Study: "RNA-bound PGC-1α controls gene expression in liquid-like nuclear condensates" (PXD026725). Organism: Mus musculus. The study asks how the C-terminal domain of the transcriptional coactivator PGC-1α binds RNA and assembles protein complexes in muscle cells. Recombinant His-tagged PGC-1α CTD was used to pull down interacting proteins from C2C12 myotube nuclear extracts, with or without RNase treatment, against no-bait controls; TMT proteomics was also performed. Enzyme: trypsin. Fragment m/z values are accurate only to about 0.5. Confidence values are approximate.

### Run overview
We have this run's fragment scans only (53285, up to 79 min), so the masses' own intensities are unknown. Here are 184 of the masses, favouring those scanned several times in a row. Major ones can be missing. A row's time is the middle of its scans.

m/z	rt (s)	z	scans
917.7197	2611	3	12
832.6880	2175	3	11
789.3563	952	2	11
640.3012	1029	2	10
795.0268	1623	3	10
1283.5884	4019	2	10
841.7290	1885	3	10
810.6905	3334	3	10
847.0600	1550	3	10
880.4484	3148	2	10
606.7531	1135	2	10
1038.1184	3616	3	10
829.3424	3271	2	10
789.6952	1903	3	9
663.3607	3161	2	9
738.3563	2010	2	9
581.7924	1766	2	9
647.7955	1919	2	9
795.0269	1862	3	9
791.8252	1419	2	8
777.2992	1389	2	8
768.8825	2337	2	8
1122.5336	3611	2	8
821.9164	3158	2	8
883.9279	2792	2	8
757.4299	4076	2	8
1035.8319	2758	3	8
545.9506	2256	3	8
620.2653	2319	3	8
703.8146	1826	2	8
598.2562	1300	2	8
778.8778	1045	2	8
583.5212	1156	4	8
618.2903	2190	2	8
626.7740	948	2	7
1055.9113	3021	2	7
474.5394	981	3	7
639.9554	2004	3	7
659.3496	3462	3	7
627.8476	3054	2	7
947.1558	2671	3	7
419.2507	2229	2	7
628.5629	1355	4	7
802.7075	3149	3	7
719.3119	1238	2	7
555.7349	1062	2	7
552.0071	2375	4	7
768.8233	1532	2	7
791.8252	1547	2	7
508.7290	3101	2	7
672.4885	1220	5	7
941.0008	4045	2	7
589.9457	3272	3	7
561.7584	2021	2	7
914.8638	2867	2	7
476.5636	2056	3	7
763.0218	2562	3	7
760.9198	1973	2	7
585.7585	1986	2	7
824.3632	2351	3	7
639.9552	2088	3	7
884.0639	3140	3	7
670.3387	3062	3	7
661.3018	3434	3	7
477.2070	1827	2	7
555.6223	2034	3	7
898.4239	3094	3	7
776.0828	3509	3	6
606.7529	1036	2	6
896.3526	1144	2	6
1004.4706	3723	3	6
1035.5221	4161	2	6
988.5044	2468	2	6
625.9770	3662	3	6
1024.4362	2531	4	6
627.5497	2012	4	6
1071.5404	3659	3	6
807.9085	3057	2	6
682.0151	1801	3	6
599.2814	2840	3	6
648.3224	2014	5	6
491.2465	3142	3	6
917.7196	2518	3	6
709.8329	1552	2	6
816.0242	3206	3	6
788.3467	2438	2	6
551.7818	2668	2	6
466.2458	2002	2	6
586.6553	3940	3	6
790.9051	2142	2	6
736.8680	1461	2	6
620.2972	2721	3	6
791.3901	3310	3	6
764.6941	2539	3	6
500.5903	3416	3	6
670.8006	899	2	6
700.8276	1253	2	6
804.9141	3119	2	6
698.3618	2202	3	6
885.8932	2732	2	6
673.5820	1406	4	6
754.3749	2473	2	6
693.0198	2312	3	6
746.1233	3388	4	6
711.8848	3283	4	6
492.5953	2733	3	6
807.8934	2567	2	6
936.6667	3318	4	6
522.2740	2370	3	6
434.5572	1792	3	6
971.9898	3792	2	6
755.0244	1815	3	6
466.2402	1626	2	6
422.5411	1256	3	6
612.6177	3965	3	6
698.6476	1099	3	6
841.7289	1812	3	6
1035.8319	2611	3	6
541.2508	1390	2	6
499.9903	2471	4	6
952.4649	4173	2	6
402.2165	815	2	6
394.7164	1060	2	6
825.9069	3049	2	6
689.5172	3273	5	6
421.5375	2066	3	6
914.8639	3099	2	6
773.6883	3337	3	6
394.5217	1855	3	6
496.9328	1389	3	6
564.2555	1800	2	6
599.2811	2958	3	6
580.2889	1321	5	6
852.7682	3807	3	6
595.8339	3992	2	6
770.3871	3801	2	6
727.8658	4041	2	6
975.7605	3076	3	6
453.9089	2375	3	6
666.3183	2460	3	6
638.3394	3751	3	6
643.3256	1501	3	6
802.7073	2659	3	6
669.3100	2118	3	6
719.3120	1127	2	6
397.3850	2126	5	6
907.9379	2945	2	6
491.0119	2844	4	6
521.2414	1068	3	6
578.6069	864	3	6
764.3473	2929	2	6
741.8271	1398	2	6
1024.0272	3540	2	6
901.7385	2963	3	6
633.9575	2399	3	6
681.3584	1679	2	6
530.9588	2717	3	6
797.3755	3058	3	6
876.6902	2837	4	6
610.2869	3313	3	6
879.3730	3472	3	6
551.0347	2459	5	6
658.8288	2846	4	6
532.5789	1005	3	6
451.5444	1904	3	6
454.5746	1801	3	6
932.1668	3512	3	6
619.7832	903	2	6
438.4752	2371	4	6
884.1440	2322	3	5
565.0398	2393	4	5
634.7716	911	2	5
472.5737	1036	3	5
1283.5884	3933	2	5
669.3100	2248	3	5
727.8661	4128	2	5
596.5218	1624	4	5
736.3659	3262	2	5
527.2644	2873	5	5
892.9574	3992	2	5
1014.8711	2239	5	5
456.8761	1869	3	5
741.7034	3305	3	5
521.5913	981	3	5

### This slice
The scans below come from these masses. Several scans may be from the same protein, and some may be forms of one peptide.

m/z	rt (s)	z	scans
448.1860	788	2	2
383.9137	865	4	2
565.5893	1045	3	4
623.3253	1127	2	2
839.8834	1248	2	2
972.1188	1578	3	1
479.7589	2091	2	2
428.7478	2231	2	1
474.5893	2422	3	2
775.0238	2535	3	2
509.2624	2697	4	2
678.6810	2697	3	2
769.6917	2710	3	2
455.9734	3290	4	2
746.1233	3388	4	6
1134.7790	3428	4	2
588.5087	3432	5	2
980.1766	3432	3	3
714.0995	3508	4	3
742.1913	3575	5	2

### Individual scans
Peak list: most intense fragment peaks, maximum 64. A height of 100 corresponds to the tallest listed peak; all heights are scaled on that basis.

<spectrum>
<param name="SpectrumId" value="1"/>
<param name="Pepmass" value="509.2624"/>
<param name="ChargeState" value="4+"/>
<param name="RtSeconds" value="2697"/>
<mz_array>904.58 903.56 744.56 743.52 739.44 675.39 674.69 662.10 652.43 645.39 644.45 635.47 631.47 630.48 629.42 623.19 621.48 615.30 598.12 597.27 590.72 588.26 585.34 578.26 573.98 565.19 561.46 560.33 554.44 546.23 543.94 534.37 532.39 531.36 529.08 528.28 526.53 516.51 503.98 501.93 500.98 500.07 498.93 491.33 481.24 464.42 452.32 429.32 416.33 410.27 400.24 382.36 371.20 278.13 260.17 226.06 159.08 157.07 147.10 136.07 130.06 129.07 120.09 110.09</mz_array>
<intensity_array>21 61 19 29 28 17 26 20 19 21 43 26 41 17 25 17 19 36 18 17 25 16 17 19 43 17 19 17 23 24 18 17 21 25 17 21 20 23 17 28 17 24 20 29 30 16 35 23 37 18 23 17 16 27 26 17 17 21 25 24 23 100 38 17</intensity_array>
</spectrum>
Interpreted peaks: 147.10 -> y1 +K, 416.33 -> y3 +LR, 531.36 -> y4 +D, 644.45 -> y5 +L, 743.52 -> y6 +V, 903.56 -> y7 +C[Carbamidomethyl], 452.32 -> y7^2, 501.93 -> y8^2 +V, 573.98 -> y10^2 +GS, 631.47 -> y11^2 +D, 400.24 -> b4, 528.28 -> b6 +GA, 615.30 -> b7 +S, 129.07 -> y1-H2O, 429.32 -> a5, 645.39 -> y5 M+1, 904.58 -> y7 M+1
Top candidate: GDKVGASASDGSVC[Carbamidomethyl]VLDLRK
How sure: 99%
From: F-box-like/WD repeat-containing protein TBL1XR1 (Tbl1xr1, Q8BHJ5) (or a close relative)

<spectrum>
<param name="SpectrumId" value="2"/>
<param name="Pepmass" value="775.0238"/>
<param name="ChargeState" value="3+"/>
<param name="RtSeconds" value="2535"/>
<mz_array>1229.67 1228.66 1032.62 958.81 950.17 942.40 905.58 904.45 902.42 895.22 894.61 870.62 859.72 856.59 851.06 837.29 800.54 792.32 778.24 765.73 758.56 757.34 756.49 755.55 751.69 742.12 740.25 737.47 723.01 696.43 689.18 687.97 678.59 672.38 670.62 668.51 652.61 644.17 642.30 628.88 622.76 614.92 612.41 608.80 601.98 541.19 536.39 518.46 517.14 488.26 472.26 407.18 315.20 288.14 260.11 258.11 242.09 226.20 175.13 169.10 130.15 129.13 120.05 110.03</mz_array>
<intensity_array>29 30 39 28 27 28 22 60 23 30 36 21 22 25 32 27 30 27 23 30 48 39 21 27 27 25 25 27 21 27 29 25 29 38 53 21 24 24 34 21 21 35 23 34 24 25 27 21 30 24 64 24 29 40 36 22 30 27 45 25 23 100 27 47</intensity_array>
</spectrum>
Interpreted peaks: 175.13 -> y1 +R, 472.26 -> y4 +PAE, 672.38 -> y6 +SL, 904.45 -> y8 +MT, 1228.66 -> y11 +PVK, 614.92 -> y11^2, 800.54 -> y14^2 +QDQ, 851.06 -> y15^2 +T, 894.61 -> y16^2 +S, 260.11 -> b3 +GSD, 407.18 -> b4 +M[Oxidation], 242.09 -> b3-H2O, 1032.62 -> y9 or y18^2, 905.58 -> y8 M+1
Top candidate: GSDM[Oxidation]ESTQDQPVKMTSLPAER
How sure: 99%
From: Glycylpeptide N-tetradecanoyltransferase 1 (Nmt1, O70310)

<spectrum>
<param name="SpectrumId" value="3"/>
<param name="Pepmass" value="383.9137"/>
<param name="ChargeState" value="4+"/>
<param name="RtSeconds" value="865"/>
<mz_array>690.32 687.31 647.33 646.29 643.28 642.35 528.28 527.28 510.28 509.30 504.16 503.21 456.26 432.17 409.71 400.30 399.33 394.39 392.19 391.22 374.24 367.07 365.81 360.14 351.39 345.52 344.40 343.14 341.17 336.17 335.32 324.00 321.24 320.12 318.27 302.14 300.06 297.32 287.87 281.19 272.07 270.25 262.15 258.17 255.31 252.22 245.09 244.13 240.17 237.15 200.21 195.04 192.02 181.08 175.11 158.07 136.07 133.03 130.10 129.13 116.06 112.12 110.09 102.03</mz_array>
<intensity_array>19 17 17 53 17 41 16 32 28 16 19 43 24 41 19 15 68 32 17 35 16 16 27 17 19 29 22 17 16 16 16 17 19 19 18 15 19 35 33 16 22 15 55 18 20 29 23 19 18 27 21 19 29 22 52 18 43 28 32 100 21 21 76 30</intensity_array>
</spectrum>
Interpreted peaks: 175.11 -> y1 +R, 262.15 -> y2 +S, 399.33 -> y3 +H, 200.21 -> y3^2, 527.28 -> y4 +Q, 687.31 -> y5 +C[Carbamidomethyl], 503.21 -> b4, 252.22 -> b4^2, 158.07 -> y1-NH3, 244.13 -> y2-H2O, 245.09 -> y2-NH3, 509.30 -> y4-H2O, 510.28 -> y4-NH3, 360.14 -> a3, 344.40 -> y5^2 or y8^3, 110.09 -> H immonium, 400.30 -> y3 M+1, 504.16 -> b4 M+1
Top candidate: AC[Carbamidomethyl]RDVDEC[Carbamidomethyl]QHSR
How sure: 99%
From: Nidogen-1 (Nid1, P10493)

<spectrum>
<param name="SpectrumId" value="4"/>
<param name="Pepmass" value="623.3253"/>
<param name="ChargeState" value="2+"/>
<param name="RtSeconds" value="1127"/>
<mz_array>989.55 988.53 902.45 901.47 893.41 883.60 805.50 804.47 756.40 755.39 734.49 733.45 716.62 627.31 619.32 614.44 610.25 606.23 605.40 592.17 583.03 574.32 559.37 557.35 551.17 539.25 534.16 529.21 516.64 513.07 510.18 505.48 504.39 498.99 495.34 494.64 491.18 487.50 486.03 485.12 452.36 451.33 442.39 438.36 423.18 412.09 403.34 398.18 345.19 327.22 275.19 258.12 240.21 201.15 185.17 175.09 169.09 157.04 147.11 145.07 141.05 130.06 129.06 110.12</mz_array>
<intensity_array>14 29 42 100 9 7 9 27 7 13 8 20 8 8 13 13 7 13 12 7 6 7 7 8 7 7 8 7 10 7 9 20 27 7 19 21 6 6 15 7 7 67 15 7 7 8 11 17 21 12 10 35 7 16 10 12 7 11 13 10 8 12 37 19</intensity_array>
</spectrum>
Interpreted peaks: 147.11 -> y1 +K, 275.19 -> y2 +K, 403.34 -> y4 +GA, 504.39 -> y5 +T, 619.32 -> y6 +D, 733.45 -> y7 +N, 804.47 -> y8 +A, 901.47 -> y9 +P, 451.33 -> y9^2, 988.53 -> y10 +S, 145.07 -> b2 +SG, 258.12 -> b3 +L, 345.19 -> b4 +S, 627.31 -> b7 +PAN, 129.06 -> y1-H2O, 240.21 -> b3-H2O, 327.22 -> b4-H2O, 610.25 -> b7-NH3, 442.39 -> b5 or y9-H2O^2, 614.44 -> precursor-H2O^2, 734.49 -> y7 M+1, 805.50 -> y8 M+1, 902.45 -> y9 M+1, 989.55 -> y10 M+1
Top candidate: SGLSPANDTGAKK
How sure: 99%
From: Glycylpeptide N-tetradecanoyltransferase 1 (Nmt1, O70310)

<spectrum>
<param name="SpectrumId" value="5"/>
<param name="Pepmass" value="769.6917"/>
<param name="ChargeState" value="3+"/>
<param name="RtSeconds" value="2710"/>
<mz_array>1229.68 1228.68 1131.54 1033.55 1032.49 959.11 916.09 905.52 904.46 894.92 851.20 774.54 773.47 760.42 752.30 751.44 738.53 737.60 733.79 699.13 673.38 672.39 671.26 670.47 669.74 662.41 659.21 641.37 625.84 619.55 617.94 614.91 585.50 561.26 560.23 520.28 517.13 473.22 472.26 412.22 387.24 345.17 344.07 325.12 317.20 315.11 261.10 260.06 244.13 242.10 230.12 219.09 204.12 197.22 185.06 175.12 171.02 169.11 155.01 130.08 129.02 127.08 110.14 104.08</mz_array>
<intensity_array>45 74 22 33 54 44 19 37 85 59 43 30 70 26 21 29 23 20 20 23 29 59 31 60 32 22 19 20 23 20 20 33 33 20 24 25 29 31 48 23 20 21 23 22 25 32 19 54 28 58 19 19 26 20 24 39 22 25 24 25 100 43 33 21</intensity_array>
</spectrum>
Against scan 2, the neutral mass is about 16.00 Da lighter. Recurring here: scan 2's y1, y4, y6, y8, y11, y11^2, y15^2 and y16^2.
Interpreted peaks: 175.12 -> y1 +R, 472.26 -> y4 +PAE, 585.50 -> y5 +L, 672.39 -> y6 +S, 773.47 -> y7 +T, 387.24 -> y7^2, 904.46 -> y8 +M, 1032.49 -> y9 +K, 1131.54 -> y10 +V, 1228.68 -> y11 +P, 614.91 -> y11^2, 851.20 -> y15^2, 894.92 -> y16^2 +S, 959.11 -> y17^2 +E, 260.06 -> b3 +GSD, 520.28 -> b5 +ME, 127.08 -> b2-H2O, 242.10 -> b3-H2O, 104.08 -> M immonium, 673.38 -> y6 M+1, 774.54 -> y7 M+1, 905.52 -> y8 M+1, 1033.55 -> y9 M+1, 1229.68 -> y11 M+1
Top candidate: GSDMESTQDQPVKMTSLPAER
How sure: 99%
From: Glycylpeptide N-tetradecanoyltransferase 1 (Nmt1, O70310)

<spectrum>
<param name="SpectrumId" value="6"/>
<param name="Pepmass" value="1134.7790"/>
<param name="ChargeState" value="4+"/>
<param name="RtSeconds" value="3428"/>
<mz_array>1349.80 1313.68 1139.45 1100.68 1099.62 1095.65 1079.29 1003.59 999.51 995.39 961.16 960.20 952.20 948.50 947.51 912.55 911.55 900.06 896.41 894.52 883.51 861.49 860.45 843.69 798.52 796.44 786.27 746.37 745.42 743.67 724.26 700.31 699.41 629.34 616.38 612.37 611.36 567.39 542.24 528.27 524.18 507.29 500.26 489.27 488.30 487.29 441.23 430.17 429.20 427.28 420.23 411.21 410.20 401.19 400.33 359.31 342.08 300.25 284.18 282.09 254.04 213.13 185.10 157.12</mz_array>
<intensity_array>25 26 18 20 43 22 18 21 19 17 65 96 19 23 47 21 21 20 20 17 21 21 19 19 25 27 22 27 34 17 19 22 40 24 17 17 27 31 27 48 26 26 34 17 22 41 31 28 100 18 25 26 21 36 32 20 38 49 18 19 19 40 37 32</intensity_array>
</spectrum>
Interpreted peaks: nothing assigned
Top candidate: unknown

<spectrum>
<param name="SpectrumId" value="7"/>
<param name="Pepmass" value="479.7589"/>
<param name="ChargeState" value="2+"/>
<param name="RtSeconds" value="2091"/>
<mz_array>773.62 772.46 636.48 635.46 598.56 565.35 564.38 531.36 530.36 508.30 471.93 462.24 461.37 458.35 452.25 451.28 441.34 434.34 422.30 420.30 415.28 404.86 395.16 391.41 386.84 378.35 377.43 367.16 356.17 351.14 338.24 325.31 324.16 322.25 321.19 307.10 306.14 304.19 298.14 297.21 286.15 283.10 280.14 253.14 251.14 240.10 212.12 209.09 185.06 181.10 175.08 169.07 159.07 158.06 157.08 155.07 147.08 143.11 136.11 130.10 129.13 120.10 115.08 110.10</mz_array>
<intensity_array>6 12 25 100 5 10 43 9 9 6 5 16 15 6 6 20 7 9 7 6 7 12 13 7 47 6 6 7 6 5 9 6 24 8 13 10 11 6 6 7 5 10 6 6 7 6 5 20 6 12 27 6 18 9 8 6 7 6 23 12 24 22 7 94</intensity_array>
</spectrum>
Interpreted peaks: 175.08 -> y1 +R, 338.24 -> y2 +Y, 451.28 -> y3 +I, 564.38 -> y4 +L, 635.46 -> y5 +A, 772.46 -> y6 +H, 386.84 -> y6^2, 422.30 -> y7^2 +A, 324.16 -> b3 +DAH, 395.16 -> b4 +A, 508.30 -> b5 +L, 157.08 -> y1-H2O, 158.06 -> y1-NH3, 321.19 -> y2-NH3, 434.34 -> y3-NH3, 169.07 -> b2-H2O, 306.14 -> b3-H2O, 159.07 -> a2, 367.16 -> a4, 110.10 -> H immonium, 136.11 -> Y immonium, 452.25 -> y3 M+1, 565.35 -> y4 M+1, 636.48 -> y5 M+1, 773.62 -> y6 M+1
Top candidate: DAHALIYR
How sure: 99%
From: Large ribosomal subunit protein mL39 (Mrpl39, Q9JKF7)

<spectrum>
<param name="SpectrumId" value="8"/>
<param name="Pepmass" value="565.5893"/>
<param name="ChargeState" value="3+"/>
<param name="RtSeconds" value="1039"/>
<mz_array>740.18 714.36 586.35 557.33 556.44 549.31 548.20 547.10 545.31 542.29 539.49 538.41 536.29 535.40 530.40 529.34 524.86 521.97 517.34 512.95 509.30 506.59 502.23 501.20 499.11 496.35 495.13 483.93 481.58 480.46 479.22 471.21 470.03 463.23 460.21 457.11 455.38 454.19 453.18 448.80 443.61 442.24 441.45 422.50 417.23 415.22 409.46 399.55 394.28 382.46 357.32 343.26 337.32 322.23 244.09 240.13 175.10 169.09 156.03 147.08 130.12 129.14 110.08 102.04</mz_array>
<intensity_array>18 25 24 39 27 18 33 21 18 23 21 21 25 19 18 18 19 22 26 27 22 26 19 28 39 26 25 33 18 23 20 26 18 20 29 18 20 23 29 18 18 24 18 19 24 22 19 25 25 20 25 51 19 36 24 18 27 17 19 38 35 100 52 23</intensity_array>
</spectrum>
Interpreted peaks: 147.08 -> y1 +K, 343.26 -> y3 +PV, 471.21 -> y4 +Q, 586.35 -> y5 +D, 714.36 -> y6 +Q, 129.14 -> y1-H2O, 240.13 -> b2-H2O, 102.04 -> a1
Top candidate: EKGSDM[Oxidation]ESTQDQPVK
How sure: 98%
From: Glycylpeptide N-tetradecanoyltransferase 1 (Nmt1, O70310)

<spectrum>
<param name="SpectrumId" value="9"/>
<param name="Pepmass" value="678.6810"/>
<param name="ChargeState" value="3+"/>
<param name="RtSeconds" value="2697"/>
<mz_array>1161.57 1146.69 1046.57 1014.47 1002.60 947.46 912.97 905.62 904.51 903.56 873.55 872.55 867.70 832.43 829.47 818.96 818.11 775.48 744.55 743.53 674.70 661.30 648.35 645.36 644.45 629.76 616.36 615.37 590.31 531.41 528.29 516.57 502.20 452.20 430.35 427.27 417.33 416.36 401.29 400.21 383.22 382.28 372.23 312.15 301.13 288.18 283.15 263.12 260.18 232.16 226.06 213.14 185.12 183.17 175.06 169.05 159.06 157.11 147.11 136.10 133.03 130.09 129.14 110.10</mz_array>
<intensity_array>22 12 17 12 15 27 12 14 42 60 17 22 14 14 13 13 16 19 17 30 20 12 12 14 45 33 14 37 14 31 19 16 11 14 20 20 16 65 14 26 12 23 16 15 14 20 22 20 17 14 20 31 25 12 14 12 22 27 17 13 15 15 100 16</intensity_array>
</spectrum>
Same neutral mass as scan 1, at another charge and at about the same time. Shared peaks include scan 1's b6, b7, y1, y3, y4, y5, y6 and y7.
Interpreted peaks: 147.11 -> y1 +K, 416.36 -> y3 +LR, 531.41 -> y4 +D, 644.45 -> y5 +L, 743.53 -> y6 +V, 903.56 -> y7 +C[Carbamidomethyl], 1002.60 -> y8 +V, 1146.69 -> y10 +GS, 818.11 -> y16^2, 867.70 -> y17^2 +V, 301.13 -> b3 +GDK, 400.21 -> b4 +V, 528.29 -> b6 +GA, 615.37 -> b7 +S, 129.14 -> y1-H2O, 283.15 -> b3-H2O, 382.28 -> b4-H2O, 1014.47 -> b12-H2O, 372.23 -> a4 or y6^2, 417.33 -> y3 M+1, 616.36 -> b7 M+1, 645.36 -> y5 M+1, 744.55 -> y6 M+1, 904.51 -> y7 M+1
Top candidate: GDKVGASASDGSVC[Carbamidomethyl]VLDLRK
How sure: 99%
From: F-box-like/WD repeat-containing protein TBL1XR1 (Tbl1xr1, Q8BHJ5) (or a close relative)

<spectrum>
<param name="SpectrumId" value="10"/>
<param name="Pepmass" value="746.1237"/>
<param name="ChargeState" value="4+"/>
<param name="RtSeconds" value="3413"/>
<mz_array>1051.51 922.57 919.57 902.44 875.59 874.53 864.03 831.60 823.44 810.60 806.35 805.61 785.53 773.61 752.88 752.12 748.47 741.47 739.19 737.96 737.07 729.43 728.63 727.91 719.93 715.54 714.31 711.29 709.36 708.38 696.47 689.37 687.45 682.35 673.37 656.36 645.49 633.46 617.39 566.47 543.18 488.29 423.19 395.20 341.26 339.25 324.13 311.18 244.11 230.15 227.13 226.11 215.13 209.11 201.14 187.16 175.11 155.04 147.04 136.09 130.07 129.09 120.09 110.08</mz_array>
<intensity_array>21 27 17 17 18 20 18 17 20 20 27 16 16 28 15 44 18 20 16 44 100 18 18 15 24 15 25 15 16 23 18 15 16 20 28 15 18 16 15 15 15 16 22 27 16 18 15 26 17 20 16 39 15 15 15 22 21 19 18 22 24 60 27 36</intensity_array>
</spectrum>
Interpreted peaks: 147.04 -> y1 +K, 488.29 -> y4 +NVK, 617.39 -> y5 +E, 748.47 -> y6 +M, 244.11 -> b2 +KD, 215.13 -> b4^2 +GQ, 689.37 -> b6 +M[Oxidation]L, 129.09 -> y1-H2O, 226.11 -> b2-H2O, 874.53 -> b16^2 or y16-H2O^2, 110.08 -> H immonium
Top candidate: KDGQM[Oxidation]LPGEDEPLHALVTANTMENVKK
How sure: 50%
Close rivals: KDGQMLPGEDEPLHALVTANTM[Oxidation]ENVKK (35%)
The doubt is over which residue is modified.
From: Splicing factor 1 (Sf1, Q64213)

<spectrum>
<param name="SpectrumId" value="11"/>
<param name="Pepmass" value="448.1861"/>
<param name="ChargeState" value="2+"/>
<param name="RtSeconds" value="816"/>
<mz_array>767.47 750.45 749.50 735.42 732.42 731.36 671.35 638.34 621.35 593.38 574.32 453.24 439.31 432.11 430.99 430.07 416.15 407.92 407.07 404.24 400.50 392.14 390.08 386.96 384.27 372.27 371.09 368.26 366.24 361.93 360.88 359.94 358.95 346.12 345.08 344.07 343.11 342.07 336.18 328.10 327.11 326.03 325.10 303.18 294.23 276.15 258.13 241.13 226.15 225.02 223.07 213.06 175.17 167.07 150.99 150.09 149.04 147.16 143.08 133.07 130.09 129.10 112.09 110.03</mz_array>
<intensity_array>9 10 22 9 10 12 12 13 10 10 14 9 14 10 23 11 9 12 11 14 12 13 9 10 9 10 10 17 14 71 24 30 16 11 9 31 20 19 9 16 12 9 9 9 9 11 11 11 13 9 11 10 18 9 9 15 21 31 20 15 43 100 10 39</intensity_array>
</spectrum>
Interpreted peaks: 147.16 -> y1 +K, 276.15 -> y2 +E, 404.24 -> y4 +GA, 638.34 -> y6 +SM[Oxidation], 735.42 -> y7 +P, 258.13 -> b2 +C[Carbamidomethyl]P, 129.10 -> y1-H2O, 327.11 -> b3-H2O, 731.36 -> b7-H2O, 133.07 -> a1, 439.31 -> precursor-H2O^2
Top candidate: C[Carbamidomethyl]PSM[Oxidation]GAEK
How sure: 99%
From: Glycylpeptide N-tetradecanoyltransferase 1 (Nmt1, O70310)

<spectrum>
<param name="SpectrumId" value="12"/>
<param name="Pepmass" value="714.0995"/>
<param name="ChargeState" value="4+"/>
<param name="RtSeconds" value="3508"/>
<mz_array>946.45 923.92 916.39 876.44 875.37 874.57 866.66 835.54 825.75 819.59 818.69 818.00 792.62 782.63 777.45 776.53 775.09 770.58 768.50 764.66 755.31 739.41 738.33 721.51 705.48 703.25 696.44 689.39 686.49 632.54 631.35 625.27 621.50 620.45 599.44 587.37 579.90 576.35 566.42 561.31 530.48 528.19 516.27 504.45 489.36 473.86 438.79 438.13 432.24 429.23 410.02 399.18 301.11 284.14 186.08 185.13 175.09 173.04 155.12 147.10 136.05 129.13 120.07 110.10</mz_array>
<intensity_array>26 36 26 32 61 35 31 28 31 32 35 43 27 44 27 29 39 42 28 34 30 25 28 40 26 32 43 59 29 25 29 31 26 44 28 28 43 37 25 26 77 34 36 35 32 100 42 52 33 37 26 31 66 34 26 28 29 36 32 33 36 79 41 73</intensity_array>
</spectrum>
Interpreted peaks: 147.10 -> y1 +K, 489.36 -> y4 +ENV, 620.45 -> y5 +M, 721.51 -> y6 +T, 835.54 -> y7 +N, 301.11 -> b3 +KDG, 429.23 -> b4 +Q, 576.35 -> b5 +M[Oxidation], 689.39 -> b6 +L, 782.63 -> b14^2, 818.00 -> b15^2 +A, 874.57 -> b16^2 +L, 923.92 -> b17^2 +V, 129.13 -> y1-H2O, 768.50 -> b7-H2O, 110.10 -> H immonium
Top candidate: KDGQM[Oxidation]LPGEDEPLHALVTANTMENVK
How sure: 99%
From: Splicing factor 1 (Sf1, Q64213)

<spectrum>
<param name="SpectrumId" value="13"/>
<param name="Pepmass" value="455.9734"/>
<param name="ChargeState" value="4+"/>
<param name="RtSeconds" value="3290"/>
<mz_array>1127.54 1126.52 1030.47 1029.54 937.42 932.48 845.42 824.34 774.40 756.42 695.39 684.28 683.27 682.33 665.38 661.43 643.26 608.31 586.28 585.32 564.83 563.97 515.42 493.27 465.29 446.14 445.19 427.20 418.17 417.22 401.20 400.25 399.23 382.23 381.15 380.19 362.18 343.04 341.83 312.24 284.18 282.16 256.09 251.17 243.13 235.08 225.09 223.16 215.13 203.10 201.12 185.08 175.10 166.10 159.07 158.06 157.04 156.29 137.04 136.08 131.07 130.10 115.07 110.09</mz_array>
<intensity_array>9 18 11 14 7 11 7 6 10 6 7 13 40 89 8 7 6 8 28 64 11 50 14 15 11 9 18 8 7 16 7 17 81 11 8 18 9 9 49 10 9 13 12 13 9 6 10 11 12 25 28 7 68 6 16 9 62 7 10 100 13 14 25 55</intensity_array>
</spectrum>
Interpreted peaks: 175.10 -> y1 +R, 136.08 -> b2^2 +RL, 399.23 -> b3 +E, 563.97 -> b9^2, 608.31 -> b10^2 +S, 157.04 -> y1-H2O, 665.38 -> b5-H2O, 382.23 -> b3-NH3 or y7-H2O^2, 400.25 -> b3 M+1
Top candidate: RLERQDELSSSEESR
How sure: 80%
Close rivals: another sequence or form (20%)
From: Filaggrin-2 (Flg2, Q2VIS4), a common contaminant, if the peptide is right

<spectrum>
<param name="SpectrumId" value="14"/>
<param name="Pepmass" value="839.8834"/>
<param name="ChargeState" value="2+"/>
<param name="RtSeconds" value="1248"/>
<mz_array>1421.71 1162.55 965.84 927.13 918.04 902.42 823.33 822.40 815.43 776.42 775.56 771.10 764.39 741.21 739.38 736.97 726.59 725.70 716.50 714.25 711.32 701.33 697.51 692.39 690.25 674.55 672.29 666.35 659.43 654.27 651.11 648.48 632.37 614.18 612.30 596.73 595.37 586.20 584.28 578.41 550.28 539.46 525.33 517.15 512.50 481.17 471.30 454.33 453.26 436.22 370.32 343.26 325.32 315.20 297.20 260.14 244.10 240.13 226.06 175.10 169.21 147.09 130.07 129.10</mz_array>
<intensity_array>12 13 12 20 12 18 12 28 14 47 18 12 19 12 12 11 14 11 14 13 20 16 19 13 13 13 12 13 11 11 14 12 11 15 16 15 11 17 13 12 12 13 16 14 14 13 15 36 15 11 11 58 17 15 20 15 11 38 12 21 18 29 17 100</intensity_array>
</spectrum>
Compared with scan 8, this peptide measures about 15.99 Da lighter. The peaks in common include that scan's y1, y3, y4, y5 and y6.
Interpreted peaks: 147.09 -> y1 +K, 343.26 -> y3 +PV, 471.30 -> y4 +Q, 586.20 -> y5 +D, 714.25 -> y6 +Q, 815.43 -> y7 +T, 902.42 -> y8 +S, 1162.55 -> y10 +ME, 1421.71 -> y13 +GSD, 711.32 -> y13^2, 775.56 -> y14^2 +K, 315.20 -> b3 +EKG, 517.15 -> b5 +SD, 129.10 -> y1-H2O, 453.26 -> y4-H2O, 454.33 -> y4-NH3, 240.13 -> b2-H2O, 297.20 -> b3-H2O
Top candidate: EKGSDMESTQDQPVK
How sure: 99%
From: Glycylpeptide N-tetradecanoyltransferase 1 (Nmt1, O70310)

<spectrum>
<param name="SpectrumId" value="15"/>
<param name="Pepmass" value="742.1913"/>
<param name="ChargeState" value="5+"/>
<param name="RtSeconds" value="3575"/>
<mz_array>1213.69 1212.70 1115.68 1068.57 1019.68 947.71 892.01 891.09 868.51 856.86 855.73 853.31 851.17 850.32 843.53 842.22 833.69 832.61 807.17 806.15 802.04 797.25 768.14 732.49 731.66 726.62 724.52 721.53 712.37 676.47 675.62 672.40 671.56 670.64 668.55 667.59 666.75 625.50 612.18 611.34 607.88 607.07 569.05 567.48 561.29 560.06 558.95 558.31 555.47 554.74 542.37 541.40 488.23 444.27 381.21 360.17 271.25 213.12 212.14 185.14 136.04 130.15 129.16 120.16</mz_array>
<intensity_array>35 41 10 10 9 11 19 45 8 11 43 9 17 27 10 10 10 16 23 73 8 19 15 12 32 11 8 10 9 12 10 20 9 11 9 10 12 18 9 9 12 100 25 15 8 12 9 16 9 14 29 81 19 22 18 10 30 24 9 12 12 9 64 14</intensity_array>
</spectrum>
Interpreted peaks: 444.27 -> y4, 541.40 -> y5 +P, 271.25 -> y5^2, 832.61 -> y7 +YK, 1115.68 -> y10 +PAD, 558.31 -> y10^2, 1212.70 -> y11 +P, 607.07 -> y11^2, 802.04 -> y14^2 +DFK, 569.05 -> b9^2, 625.50 -> b10^2 +I, 806.15 -> b13^2 +TEM, 855.73 -> b14^2 +V, 891.09 -> b15^2 +A, 611.34 -> b5-H2O, 947.71 -> b16^2 or y8, 120.16 -> F immonium, 136.04 -> Y immonium, 542.37 -> y5 M+1, 833.69 -> y7 M+1, 1213.69 -> y11 M+1
Top candidate: KLEEERHTLITEMVALNPDFKPPADYKPPATR
How sure: 90%
From: Splicing factor 1 (Sf1, Q64213)

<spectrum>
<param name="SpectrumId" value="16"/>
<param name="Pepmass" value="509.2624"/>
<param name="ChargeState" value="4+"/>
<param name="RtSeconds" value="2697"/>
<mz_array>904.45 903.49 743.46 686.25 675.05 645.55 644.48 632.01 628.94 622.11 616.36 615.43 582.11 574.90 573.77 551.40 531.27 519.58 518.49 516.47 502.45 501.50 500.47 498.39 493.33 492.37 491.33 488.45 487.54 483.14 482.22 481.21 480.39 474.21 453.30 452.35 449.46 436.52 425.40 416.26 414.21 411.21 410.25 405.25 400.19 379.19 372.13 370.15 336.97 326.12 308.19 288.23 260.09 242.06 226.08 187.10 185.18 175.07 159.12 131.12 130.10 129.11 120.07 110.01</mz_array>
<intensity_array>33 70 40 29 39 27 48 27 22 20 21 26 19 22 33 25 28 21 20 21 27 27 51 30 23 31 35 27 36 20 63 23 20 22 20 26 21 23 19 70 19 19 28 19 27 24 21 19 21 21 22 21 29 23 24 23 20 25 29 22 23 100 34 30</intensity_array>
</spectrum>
Same precursor as scan 1 and at about the same time. The peaks in common include that scan's b4, y3, y4, y5, y6, y7, y7^2 and y10^2.
Interpreted peaks: 416.26 -> y3 +LRK, 531.27 -> y4 +D, 644.48 -> y5 +L, 743.46 -> y6 +V, 903.49 -> y7 +C[Carbamidomethyl], 452.35 -> y7^2, 573.77 -> y10^2 +GSV, 675.05 -> y12^2 +SD, 400.19 -> b4, 308.19 -> b7^2 +GAS, 686.25 -> b8 +A, 129.11 -> y1-H2O, 645.55 -> y5 M+1, 904.45 -> y7 M+1
Top candidate: GDKVGASASDGSVC[Carbamidomethyl]VLDLRK
How sure: 99%
From: F-box-like/WD repeat-containing protein TBL1XR1 (Tbl1xr1, Q8BHJ5) (or a close relative)

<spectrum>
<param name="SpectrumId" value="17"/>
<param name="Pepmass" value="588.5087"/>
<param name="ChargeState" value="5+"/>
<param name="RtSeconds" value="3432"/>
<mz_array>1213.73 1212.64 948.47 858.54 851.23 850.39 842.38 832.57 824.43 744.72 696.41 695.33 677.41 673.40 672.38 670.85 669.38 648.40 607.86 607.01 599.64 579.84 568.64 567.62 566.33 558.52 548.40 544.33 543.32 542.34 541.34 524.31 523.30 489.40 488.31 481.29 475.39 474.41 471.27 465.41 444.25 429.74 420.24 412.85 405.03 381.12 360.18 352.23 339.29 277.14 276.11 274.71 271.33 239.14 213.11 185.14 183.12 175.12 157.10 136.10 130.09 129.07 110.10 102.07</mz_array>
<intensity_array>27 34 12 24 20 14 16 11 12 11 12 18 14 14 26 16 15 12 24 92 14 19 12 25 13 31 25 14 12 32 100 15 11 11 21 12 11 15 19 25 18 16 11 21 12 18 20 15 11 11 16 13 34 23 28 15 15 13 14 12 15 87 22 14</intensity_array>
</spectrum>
Against scan 15, this peptide measures about 768.41 Da lighter. The peaks in common include scan 15's y4, y5, y5^2, y7, y10^2, y11 and y11^2. Moved by the same mass, divided by the ion's charge: that scan's b14^2 to 471.27 (b8^2 here).
Interpreted peaks: 175.12 -> y1 +R, 276.11 -> y2 +T, 444.25 -> y4 +PA, 541.34 -> y5 +P, 271.33 -> y5^2, 669.38 -> y6 +K, 832.57 -> y7 +Y, 474.41 -> y8^2 +D, 558.52 -> y10^2 +PA, 1212.64 -> y11 +P, 607.01 -> y11^2, 670.85 -> y12^2 +K, 744.72 -> y13^2 +F, 850.39 -> y15^2 +PD, 567.62 -> y15^3, 239.14 -> b2 +HT, 352.23 -> b3 +L, 566.33 -> b5 +IT, 695.33 -> b6 +E, 842.38 -> b7 +M[Oxidation], 471.27 -> b8^2 +V, 157.10 -> y1-H2O, 523.30 -> y5-H2O, 524.31 -> y5-NH3, 548.40 -> b5-H2O, 677.41 -> b6-H2O, 824.43 -> b7-H2O, 110.10 -> H immonium, 136.10 -> Y immonium, 542.34 -> y5 M+1, 1213.73 -> y11 M+1
Top candidate: HTLITEM[Oxidation]VALNPDFKPPADYKPPATR
How sure: 99%
From: Splicing factor 1 (Sf1, Q64213)

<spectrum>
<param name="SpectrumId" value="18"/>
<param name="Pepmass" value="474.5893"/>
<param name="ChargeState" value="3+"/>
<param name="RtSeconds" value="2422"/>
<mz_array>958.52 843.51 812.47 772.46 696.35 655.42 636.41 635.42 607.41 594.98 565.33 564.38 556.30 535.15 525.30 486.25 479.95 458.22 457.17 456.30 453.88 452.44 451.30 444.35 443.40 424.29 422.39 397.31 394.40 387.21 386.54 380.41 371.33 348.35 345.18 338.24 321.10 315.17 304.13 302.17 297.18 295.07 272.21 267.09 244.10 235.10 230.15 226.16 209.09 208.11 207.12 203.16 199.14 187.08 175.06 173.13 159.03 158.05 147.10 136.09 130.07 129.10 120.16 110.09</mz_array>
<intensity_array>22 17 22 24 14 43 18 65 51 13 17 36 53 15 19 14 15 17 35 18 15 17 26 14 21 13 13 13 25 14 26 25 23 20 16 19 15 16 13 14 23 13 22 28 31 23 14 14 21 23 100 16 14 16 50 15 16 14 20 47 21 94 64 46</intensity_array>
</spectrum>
Compared with scan 7, the neutral mass is about 463.24 Da heavier. The peaks in common include that scan's y1, y2, y3, y4, y5, y6, y6^2 and y7^2.
Interpreted peaks: 175.06 -> y1 +R, 338.24 -> y2 +Y, 451.30 -> y3 +I, 226.16 -> y3^2, 564.38 -> y4 +L, 635.42 -> y5 +A, 772.46 -> y6 +H, 387.21 -> y6^2, 843.51 -> y7 +A, 422.39 -> y7^2, 958.52 -> y8 +D, 479.95 -> y8^2, 235.10 -> b2 +SF, 394.40 -> b7^2, 486.25 -> b9^2 +AL, 207.12 -> a2, 110.09 -> H immonium, 120.16 -> F immonium, 136.09 -> Y immonium, 565.33 -> y4 M+1, 636.41 -> y5 M+1
Top candidate: SFTKDAHALIYR
How sure: 99%
From: Large ribosomal subunit protein mL39 (Mrpl39, Q9JKF7)

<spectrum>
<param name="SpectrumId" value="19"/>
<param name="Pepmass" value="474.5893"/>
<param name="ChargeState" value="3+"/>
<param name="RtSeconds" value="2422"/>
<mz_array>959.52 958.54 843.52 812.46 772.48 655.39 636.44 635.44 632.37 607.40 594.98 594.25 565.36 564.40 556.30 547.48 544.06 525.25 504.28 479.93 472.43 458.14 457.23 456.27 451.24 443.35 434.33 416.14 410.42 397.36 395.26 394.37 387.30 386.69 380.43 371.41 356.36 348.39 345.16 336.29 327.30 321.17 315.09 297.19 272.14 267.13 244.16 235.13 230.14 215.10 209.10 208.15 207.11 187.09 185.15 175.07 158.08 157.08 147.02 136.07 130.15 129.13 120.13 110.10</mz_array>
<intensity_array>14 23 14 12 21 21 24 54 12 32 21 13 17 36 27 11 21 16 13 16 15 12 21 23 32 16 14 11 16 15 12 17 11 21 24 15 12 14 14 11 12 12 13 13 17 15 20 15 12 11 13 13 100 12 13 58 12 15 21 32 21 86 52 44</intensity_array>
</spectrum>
The same precursor as scan 18 and at about the same time. Shared peaks include scan 18's y1, y3, y4, y5, y6, y7, y8 and y8^2.
Interpreted peaks: 175.07 -> y1 +R, 451.24 -> y3 +IY, 564.40 -> y4 +L, 635.44 -> y5 +A, 772.48 -> y6 +H, 386.69 -> y6^2, 843.52 -> y7 +A, 958.54 -> y8 +D, 479.93 -> y8^2, 544.06 -> y9^2 +K, 235.13 -> b2 +SF, 336.29 -> b3 +T, 394.37 -> b7^2, 321.17 -> y2-NH3, 632.37 -> b6-H2O, 207.11 -> a2, 110.10 -> H immonium, 120.13 -> F immonium, 136.07 -> Y immonium, 565.36 -> y4 M+1, 636.44 -> y5 M+1, 959.52 -> y8 M+1
Top candidate: SFTKDAHALIYR
How sure: 99%
From: Large ribosomal subunit protein mL39 (Mrpl39, Q9JKF7)

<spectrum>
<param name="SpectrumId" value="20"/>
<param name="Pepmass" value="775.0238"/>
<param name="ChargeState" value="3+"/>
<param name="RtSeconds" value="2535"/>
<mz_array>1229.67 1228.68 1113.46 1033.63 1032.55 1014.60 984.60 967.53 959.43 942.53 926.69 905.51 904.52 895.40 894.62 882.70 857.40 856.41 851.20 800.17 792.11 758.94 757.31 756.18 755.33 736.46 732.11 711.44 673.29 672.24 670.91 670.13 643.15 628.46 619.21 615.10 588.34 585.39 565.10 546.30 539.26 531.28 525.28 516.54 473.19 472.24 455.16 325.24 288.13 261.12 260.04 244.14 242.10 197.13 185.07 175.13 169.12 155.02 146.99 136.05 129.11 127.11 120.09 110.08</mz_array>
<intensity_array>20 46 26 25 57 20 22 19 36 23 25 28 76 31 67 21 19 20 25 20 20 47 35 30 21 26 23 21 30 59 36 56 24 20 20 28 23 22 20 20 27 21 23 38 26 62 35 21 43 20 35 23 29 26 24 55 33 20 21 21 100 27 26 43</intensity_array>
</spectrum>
The same precursor as scan 2 and at about the same time. Recurring here: scan 2's y1, y4, y6, y8, y11, y11^2, y15^2 and y16^2.
Interpreted peaks: 175.13 -> y1 +R, 472.24 -> y4 +PAE, 585.39 -> y5 +L, 672.24 -> y6 +S, 904.52 -> y8 +MT, 1032.55 -> y9 +K, 1228.68 -> y11 +PV, 615.10 -> y11^2, 736.46 -> y13^2 +DQ, 851.20 -> y15^2 +TQ, 894.62 -> y16^2 +S, 959.43 -> y17^2 +E, 756.18 -> y20^3 +SDM[Oxidation], 260.04 -> b3 +GSD, 926.69 -> b17^2, 1014.60 -> y9-H2O, 127.11 -> b2-H2O, 242.10 -> b3-H2O, 539.26 -> b10-H2O^2, 473.19 -> y4 M+1, 673.29 -> y6 M+1, 905.51 -> y8 M+1, 1033.63 -> y9 M+1, 1229.67 -> y11 M+1
Top candidate: GSDM[Oxidation]ESTQDQPVKMTSLPAER
How sure: 99%
From: Glycylpeptide N-tetradecanoyltransferase 1 (Nmt1, O70310)

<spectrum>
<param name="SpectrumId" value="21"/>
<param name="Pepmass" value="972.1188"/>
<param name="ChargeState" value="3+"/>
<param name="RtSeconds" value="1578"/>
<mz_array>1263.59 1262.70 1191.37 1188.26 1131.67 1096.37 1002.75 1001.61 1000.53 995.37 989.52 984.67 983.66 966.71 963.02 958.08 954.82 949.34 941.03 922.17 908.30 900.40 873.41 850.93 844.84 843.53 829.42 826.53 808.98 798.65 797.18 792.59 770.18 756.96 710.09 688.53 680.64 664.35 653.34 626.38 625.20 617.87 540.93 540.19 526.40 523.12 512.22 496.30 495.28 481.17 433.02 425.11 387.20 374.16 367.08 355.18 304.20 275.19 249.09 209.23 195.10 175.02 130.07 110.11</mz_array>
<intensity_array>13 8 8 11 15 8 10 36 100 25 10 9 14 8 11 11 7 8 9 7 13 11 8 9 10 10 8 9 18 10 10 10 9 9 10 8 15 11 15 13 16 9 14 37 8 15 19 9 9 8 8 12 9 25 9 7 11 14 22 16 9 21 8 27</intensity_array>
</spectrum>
Interpreted peaks: 175.02 -> y1 +R, 374.16 -> y3 +KA, 688.53 -> y6 +AQD, 1000.53 -> y9 +PQS, 850.93 -> y15^2, 995.37 -> y17^2 +C[Carbamidomethyl]K, 1096.37 -> y19^2 +SD, 1131.67 -> y20^2 +A, 1188.26 -> y21^2 +I, 792.59 -> y21^3, 275.19 -> b3 +C[Carbamidomethyl]GG, 540.19 -> b6 +AGH, 653.34 -> b7 +I, 900.40 -> b17^2, 958.08 -> b18^2 +D, 512.22 -> a6, 908.30 -> b10-H2O or b26-H2O^3, 110.11 -> H immonium, 1001.61 -> y9 M+1
Top candidate: C[Carbamidomethyl]GGAGHIASDC[Carbamidomethyl]KFQRPGDPQSAQDKAR
How sure: 90%
From: Splicing factor 1 (Sf1, Q64213)

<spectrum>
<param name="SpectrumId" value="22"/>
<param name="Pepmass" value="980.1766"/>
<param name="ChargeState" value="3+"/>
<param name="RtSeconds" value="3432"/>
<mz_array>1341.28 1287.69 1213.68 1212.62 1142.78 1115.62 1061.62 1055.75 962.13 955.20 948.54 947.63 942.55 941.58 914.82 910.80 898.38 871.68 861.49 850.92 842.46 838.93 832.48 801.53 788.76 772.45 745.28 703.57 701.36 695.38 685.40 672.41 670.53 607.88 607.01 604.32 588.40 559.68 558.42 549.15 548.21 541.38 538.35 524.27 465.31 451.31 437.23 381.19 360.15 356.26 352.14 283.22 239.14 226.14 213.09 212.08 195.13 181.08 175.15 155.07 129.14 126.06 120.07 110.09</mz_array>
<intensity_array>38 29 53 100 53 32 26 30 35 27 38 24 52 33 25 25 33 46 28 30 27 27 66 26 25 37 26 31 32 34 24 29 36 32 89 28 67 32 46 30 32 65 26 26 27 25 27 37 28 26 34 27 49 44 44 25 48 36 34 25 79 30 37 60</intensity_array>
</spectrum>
The same neutral mass as scan 17, in a different charge state and at about the same time. Shared peaks include scan 17's b6, b7, y1, y5, y7, y10^2, y11 and y11^2.
Interpreted peaks: 175.15 -> y1 +R, 541.38 -> y5, 832.48 -> y7 +YK, 947.63 -> y8 +D, 1115.62 -> y10 +PA, 558.42 -> y10^2, 1212.62 -> y11 +P, 607.01 -> y11^2, 850.92 -> y15^2, 239.14 -> b2 +HT, 352.14 -> b3 +L, 465.31 -> b4 +I, 695.38 -> b6 +TE, 842.46 -> b7 +M[Oxidation], 941.58 -> b8 +V, 524.27 -> y5-NH3, 955.20 -> y17-H2O^2, 1287.69 -> b23-H2O^2, 437.23 -> a4, 538.35 -> a5, 110.09 -> H immonium, 120.07 -> F immonium, 1213.68 -> y11 M+1
Top candidate: HTLITEM[Oxidation]VALNPDFKPPADYKPPATR
How sure: 99%
From: Splicing factor 1 (Sf1, Q64213)

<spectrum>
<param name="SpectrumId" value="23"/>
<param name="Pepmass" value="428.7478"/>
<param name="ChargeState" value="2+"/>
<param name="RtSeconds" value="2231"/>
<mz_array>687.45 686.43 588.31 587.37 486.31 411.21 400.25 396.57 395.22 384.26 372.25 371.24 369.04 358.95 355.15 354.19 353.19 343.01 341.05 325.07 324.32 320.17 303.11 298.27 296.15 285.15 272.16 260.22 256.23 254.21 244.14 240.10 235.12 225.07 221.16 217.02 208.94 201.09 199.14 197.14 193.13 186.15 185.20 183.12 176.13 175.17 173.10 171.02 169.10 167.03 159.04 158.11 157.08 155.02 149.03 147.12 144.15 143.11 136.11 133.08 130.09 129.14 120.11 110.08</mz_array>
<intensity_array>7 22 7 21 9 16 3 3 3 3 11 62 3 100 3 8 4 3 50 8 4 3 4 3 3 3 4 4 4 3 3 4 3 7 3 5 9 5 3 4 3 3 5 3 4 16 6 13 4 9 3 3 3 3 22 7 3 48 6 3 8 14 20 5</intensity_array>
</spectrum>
Interpreted peaks: 175.17 -> y1 +R, 587.37 -> y5, 686.43 -> y6 +V, 171.02 -> b2 +GI, 256.23 -> y2-H2O, 143.11 -> a2, 354.19 -> y3-NH3 or b4-NH3, 371.24 -> y3 or b4, 486.31 -> y4 or b5, 588.31 -> y5 M+1, 687.45 -> y6 M+1
Top candidate: GIVTDPVR
How sure: 95%
From: Nidogen-1 (Nid1, P10493)

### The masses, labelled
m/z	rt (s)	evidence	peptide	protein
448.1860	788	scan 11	C[Carbamidomethyl]PSM[Oxidation]GAEK	Nmt1
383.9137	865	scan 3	AC[Carbamidomethyl]RDVDEC[Carbamidomethyl]QHSR	Nid1
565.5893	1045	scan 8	EKGSDM[Oxidation]ESTQDQPVK	Nmt1
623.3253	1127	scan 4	SGLSPANDTGAKK	Nmt1
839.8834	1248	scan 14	EKGSDMESTQDQPVK	Nmt1
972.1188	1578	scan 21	C[Carbamidomethyl]GGAGHIASDC[Carbamidomethyl]KFQRPGDPQSAQDKAR	Sf1
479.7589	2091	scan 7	DAHALIYR	Mrpl39
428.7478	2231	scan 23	GIVTDPVR	Nid1
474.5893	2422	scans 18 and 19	SFTKDAHALIYR	Mrpl39
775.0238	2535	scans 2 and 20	GSDM[Oxidation]ESTQDQPVKMTSLPAER	Nmt1
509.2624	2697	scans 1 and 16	GDKVGASASDGSVC[Carbamidomethyl]VLDLRK	Tbl1xr1 (or a close relative)
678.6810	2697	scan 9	GDKVGASASDGSVC[Carbamidomethyl]VLDLRK	Tbl1xr1 (or a close relative)
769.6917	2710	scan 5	GSDMESTQDQPVKMTSLPAER	Nmt1
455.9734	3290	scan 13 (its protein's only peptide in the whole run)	RLERQDELSSSEESR (uncertain)	Flg2, a contaminant, if the peptide is right (rests on one peptide)
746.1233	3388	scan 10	KDGQM[Oxidation]LPGEDEPLHALVTANTMENVKK (site uncertain)	Sf1
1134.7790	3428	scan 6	unassigned	-
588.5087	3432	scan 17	HTLITEM[Oxidation]VALNPDFKPPADYKPPATR	Sf1
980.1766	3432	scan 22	HTLITEM[Oxidation]VALNPDFKPPADYKPPATR	Sf1
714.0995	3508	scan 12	KDGQM[Oxidation]LPGEDEPLHALVTANTMENVK	Sf1
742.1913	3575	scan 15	KLEEERHTLITEMVALNPDFKPPADYKPPATR	Sf1

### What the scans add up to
- Scans 2, 4, 5, 8, 11, 14 and 20: 4 peptides of Glycylpeptide N-tetradecanoyltransferase 1 (Nmt1, O70310). These scans cover residues 44-56, 66-88 and 483-490 of its 496 residues.
- Scans 3 and 23: 2 peptides of Nidogen-1 (Nid1, P10493). These scans cover residues 797-808 and 1066-1073 of its 1245 residues.
- Scans 7, 18 and 19: 2 peptides of Large ribosomal subunit protein mL39 (Mrpl39, Q9JKF7). These scans cover residues 198-209 of its 336 residues.
- Scans 10, 12, 15, 17, 21 and 22: 5 peptides of Splicing factor 1 (Sf1, Q64213). These scans cover residues 104-135, 191-217 and 282-308 of its 653 residues.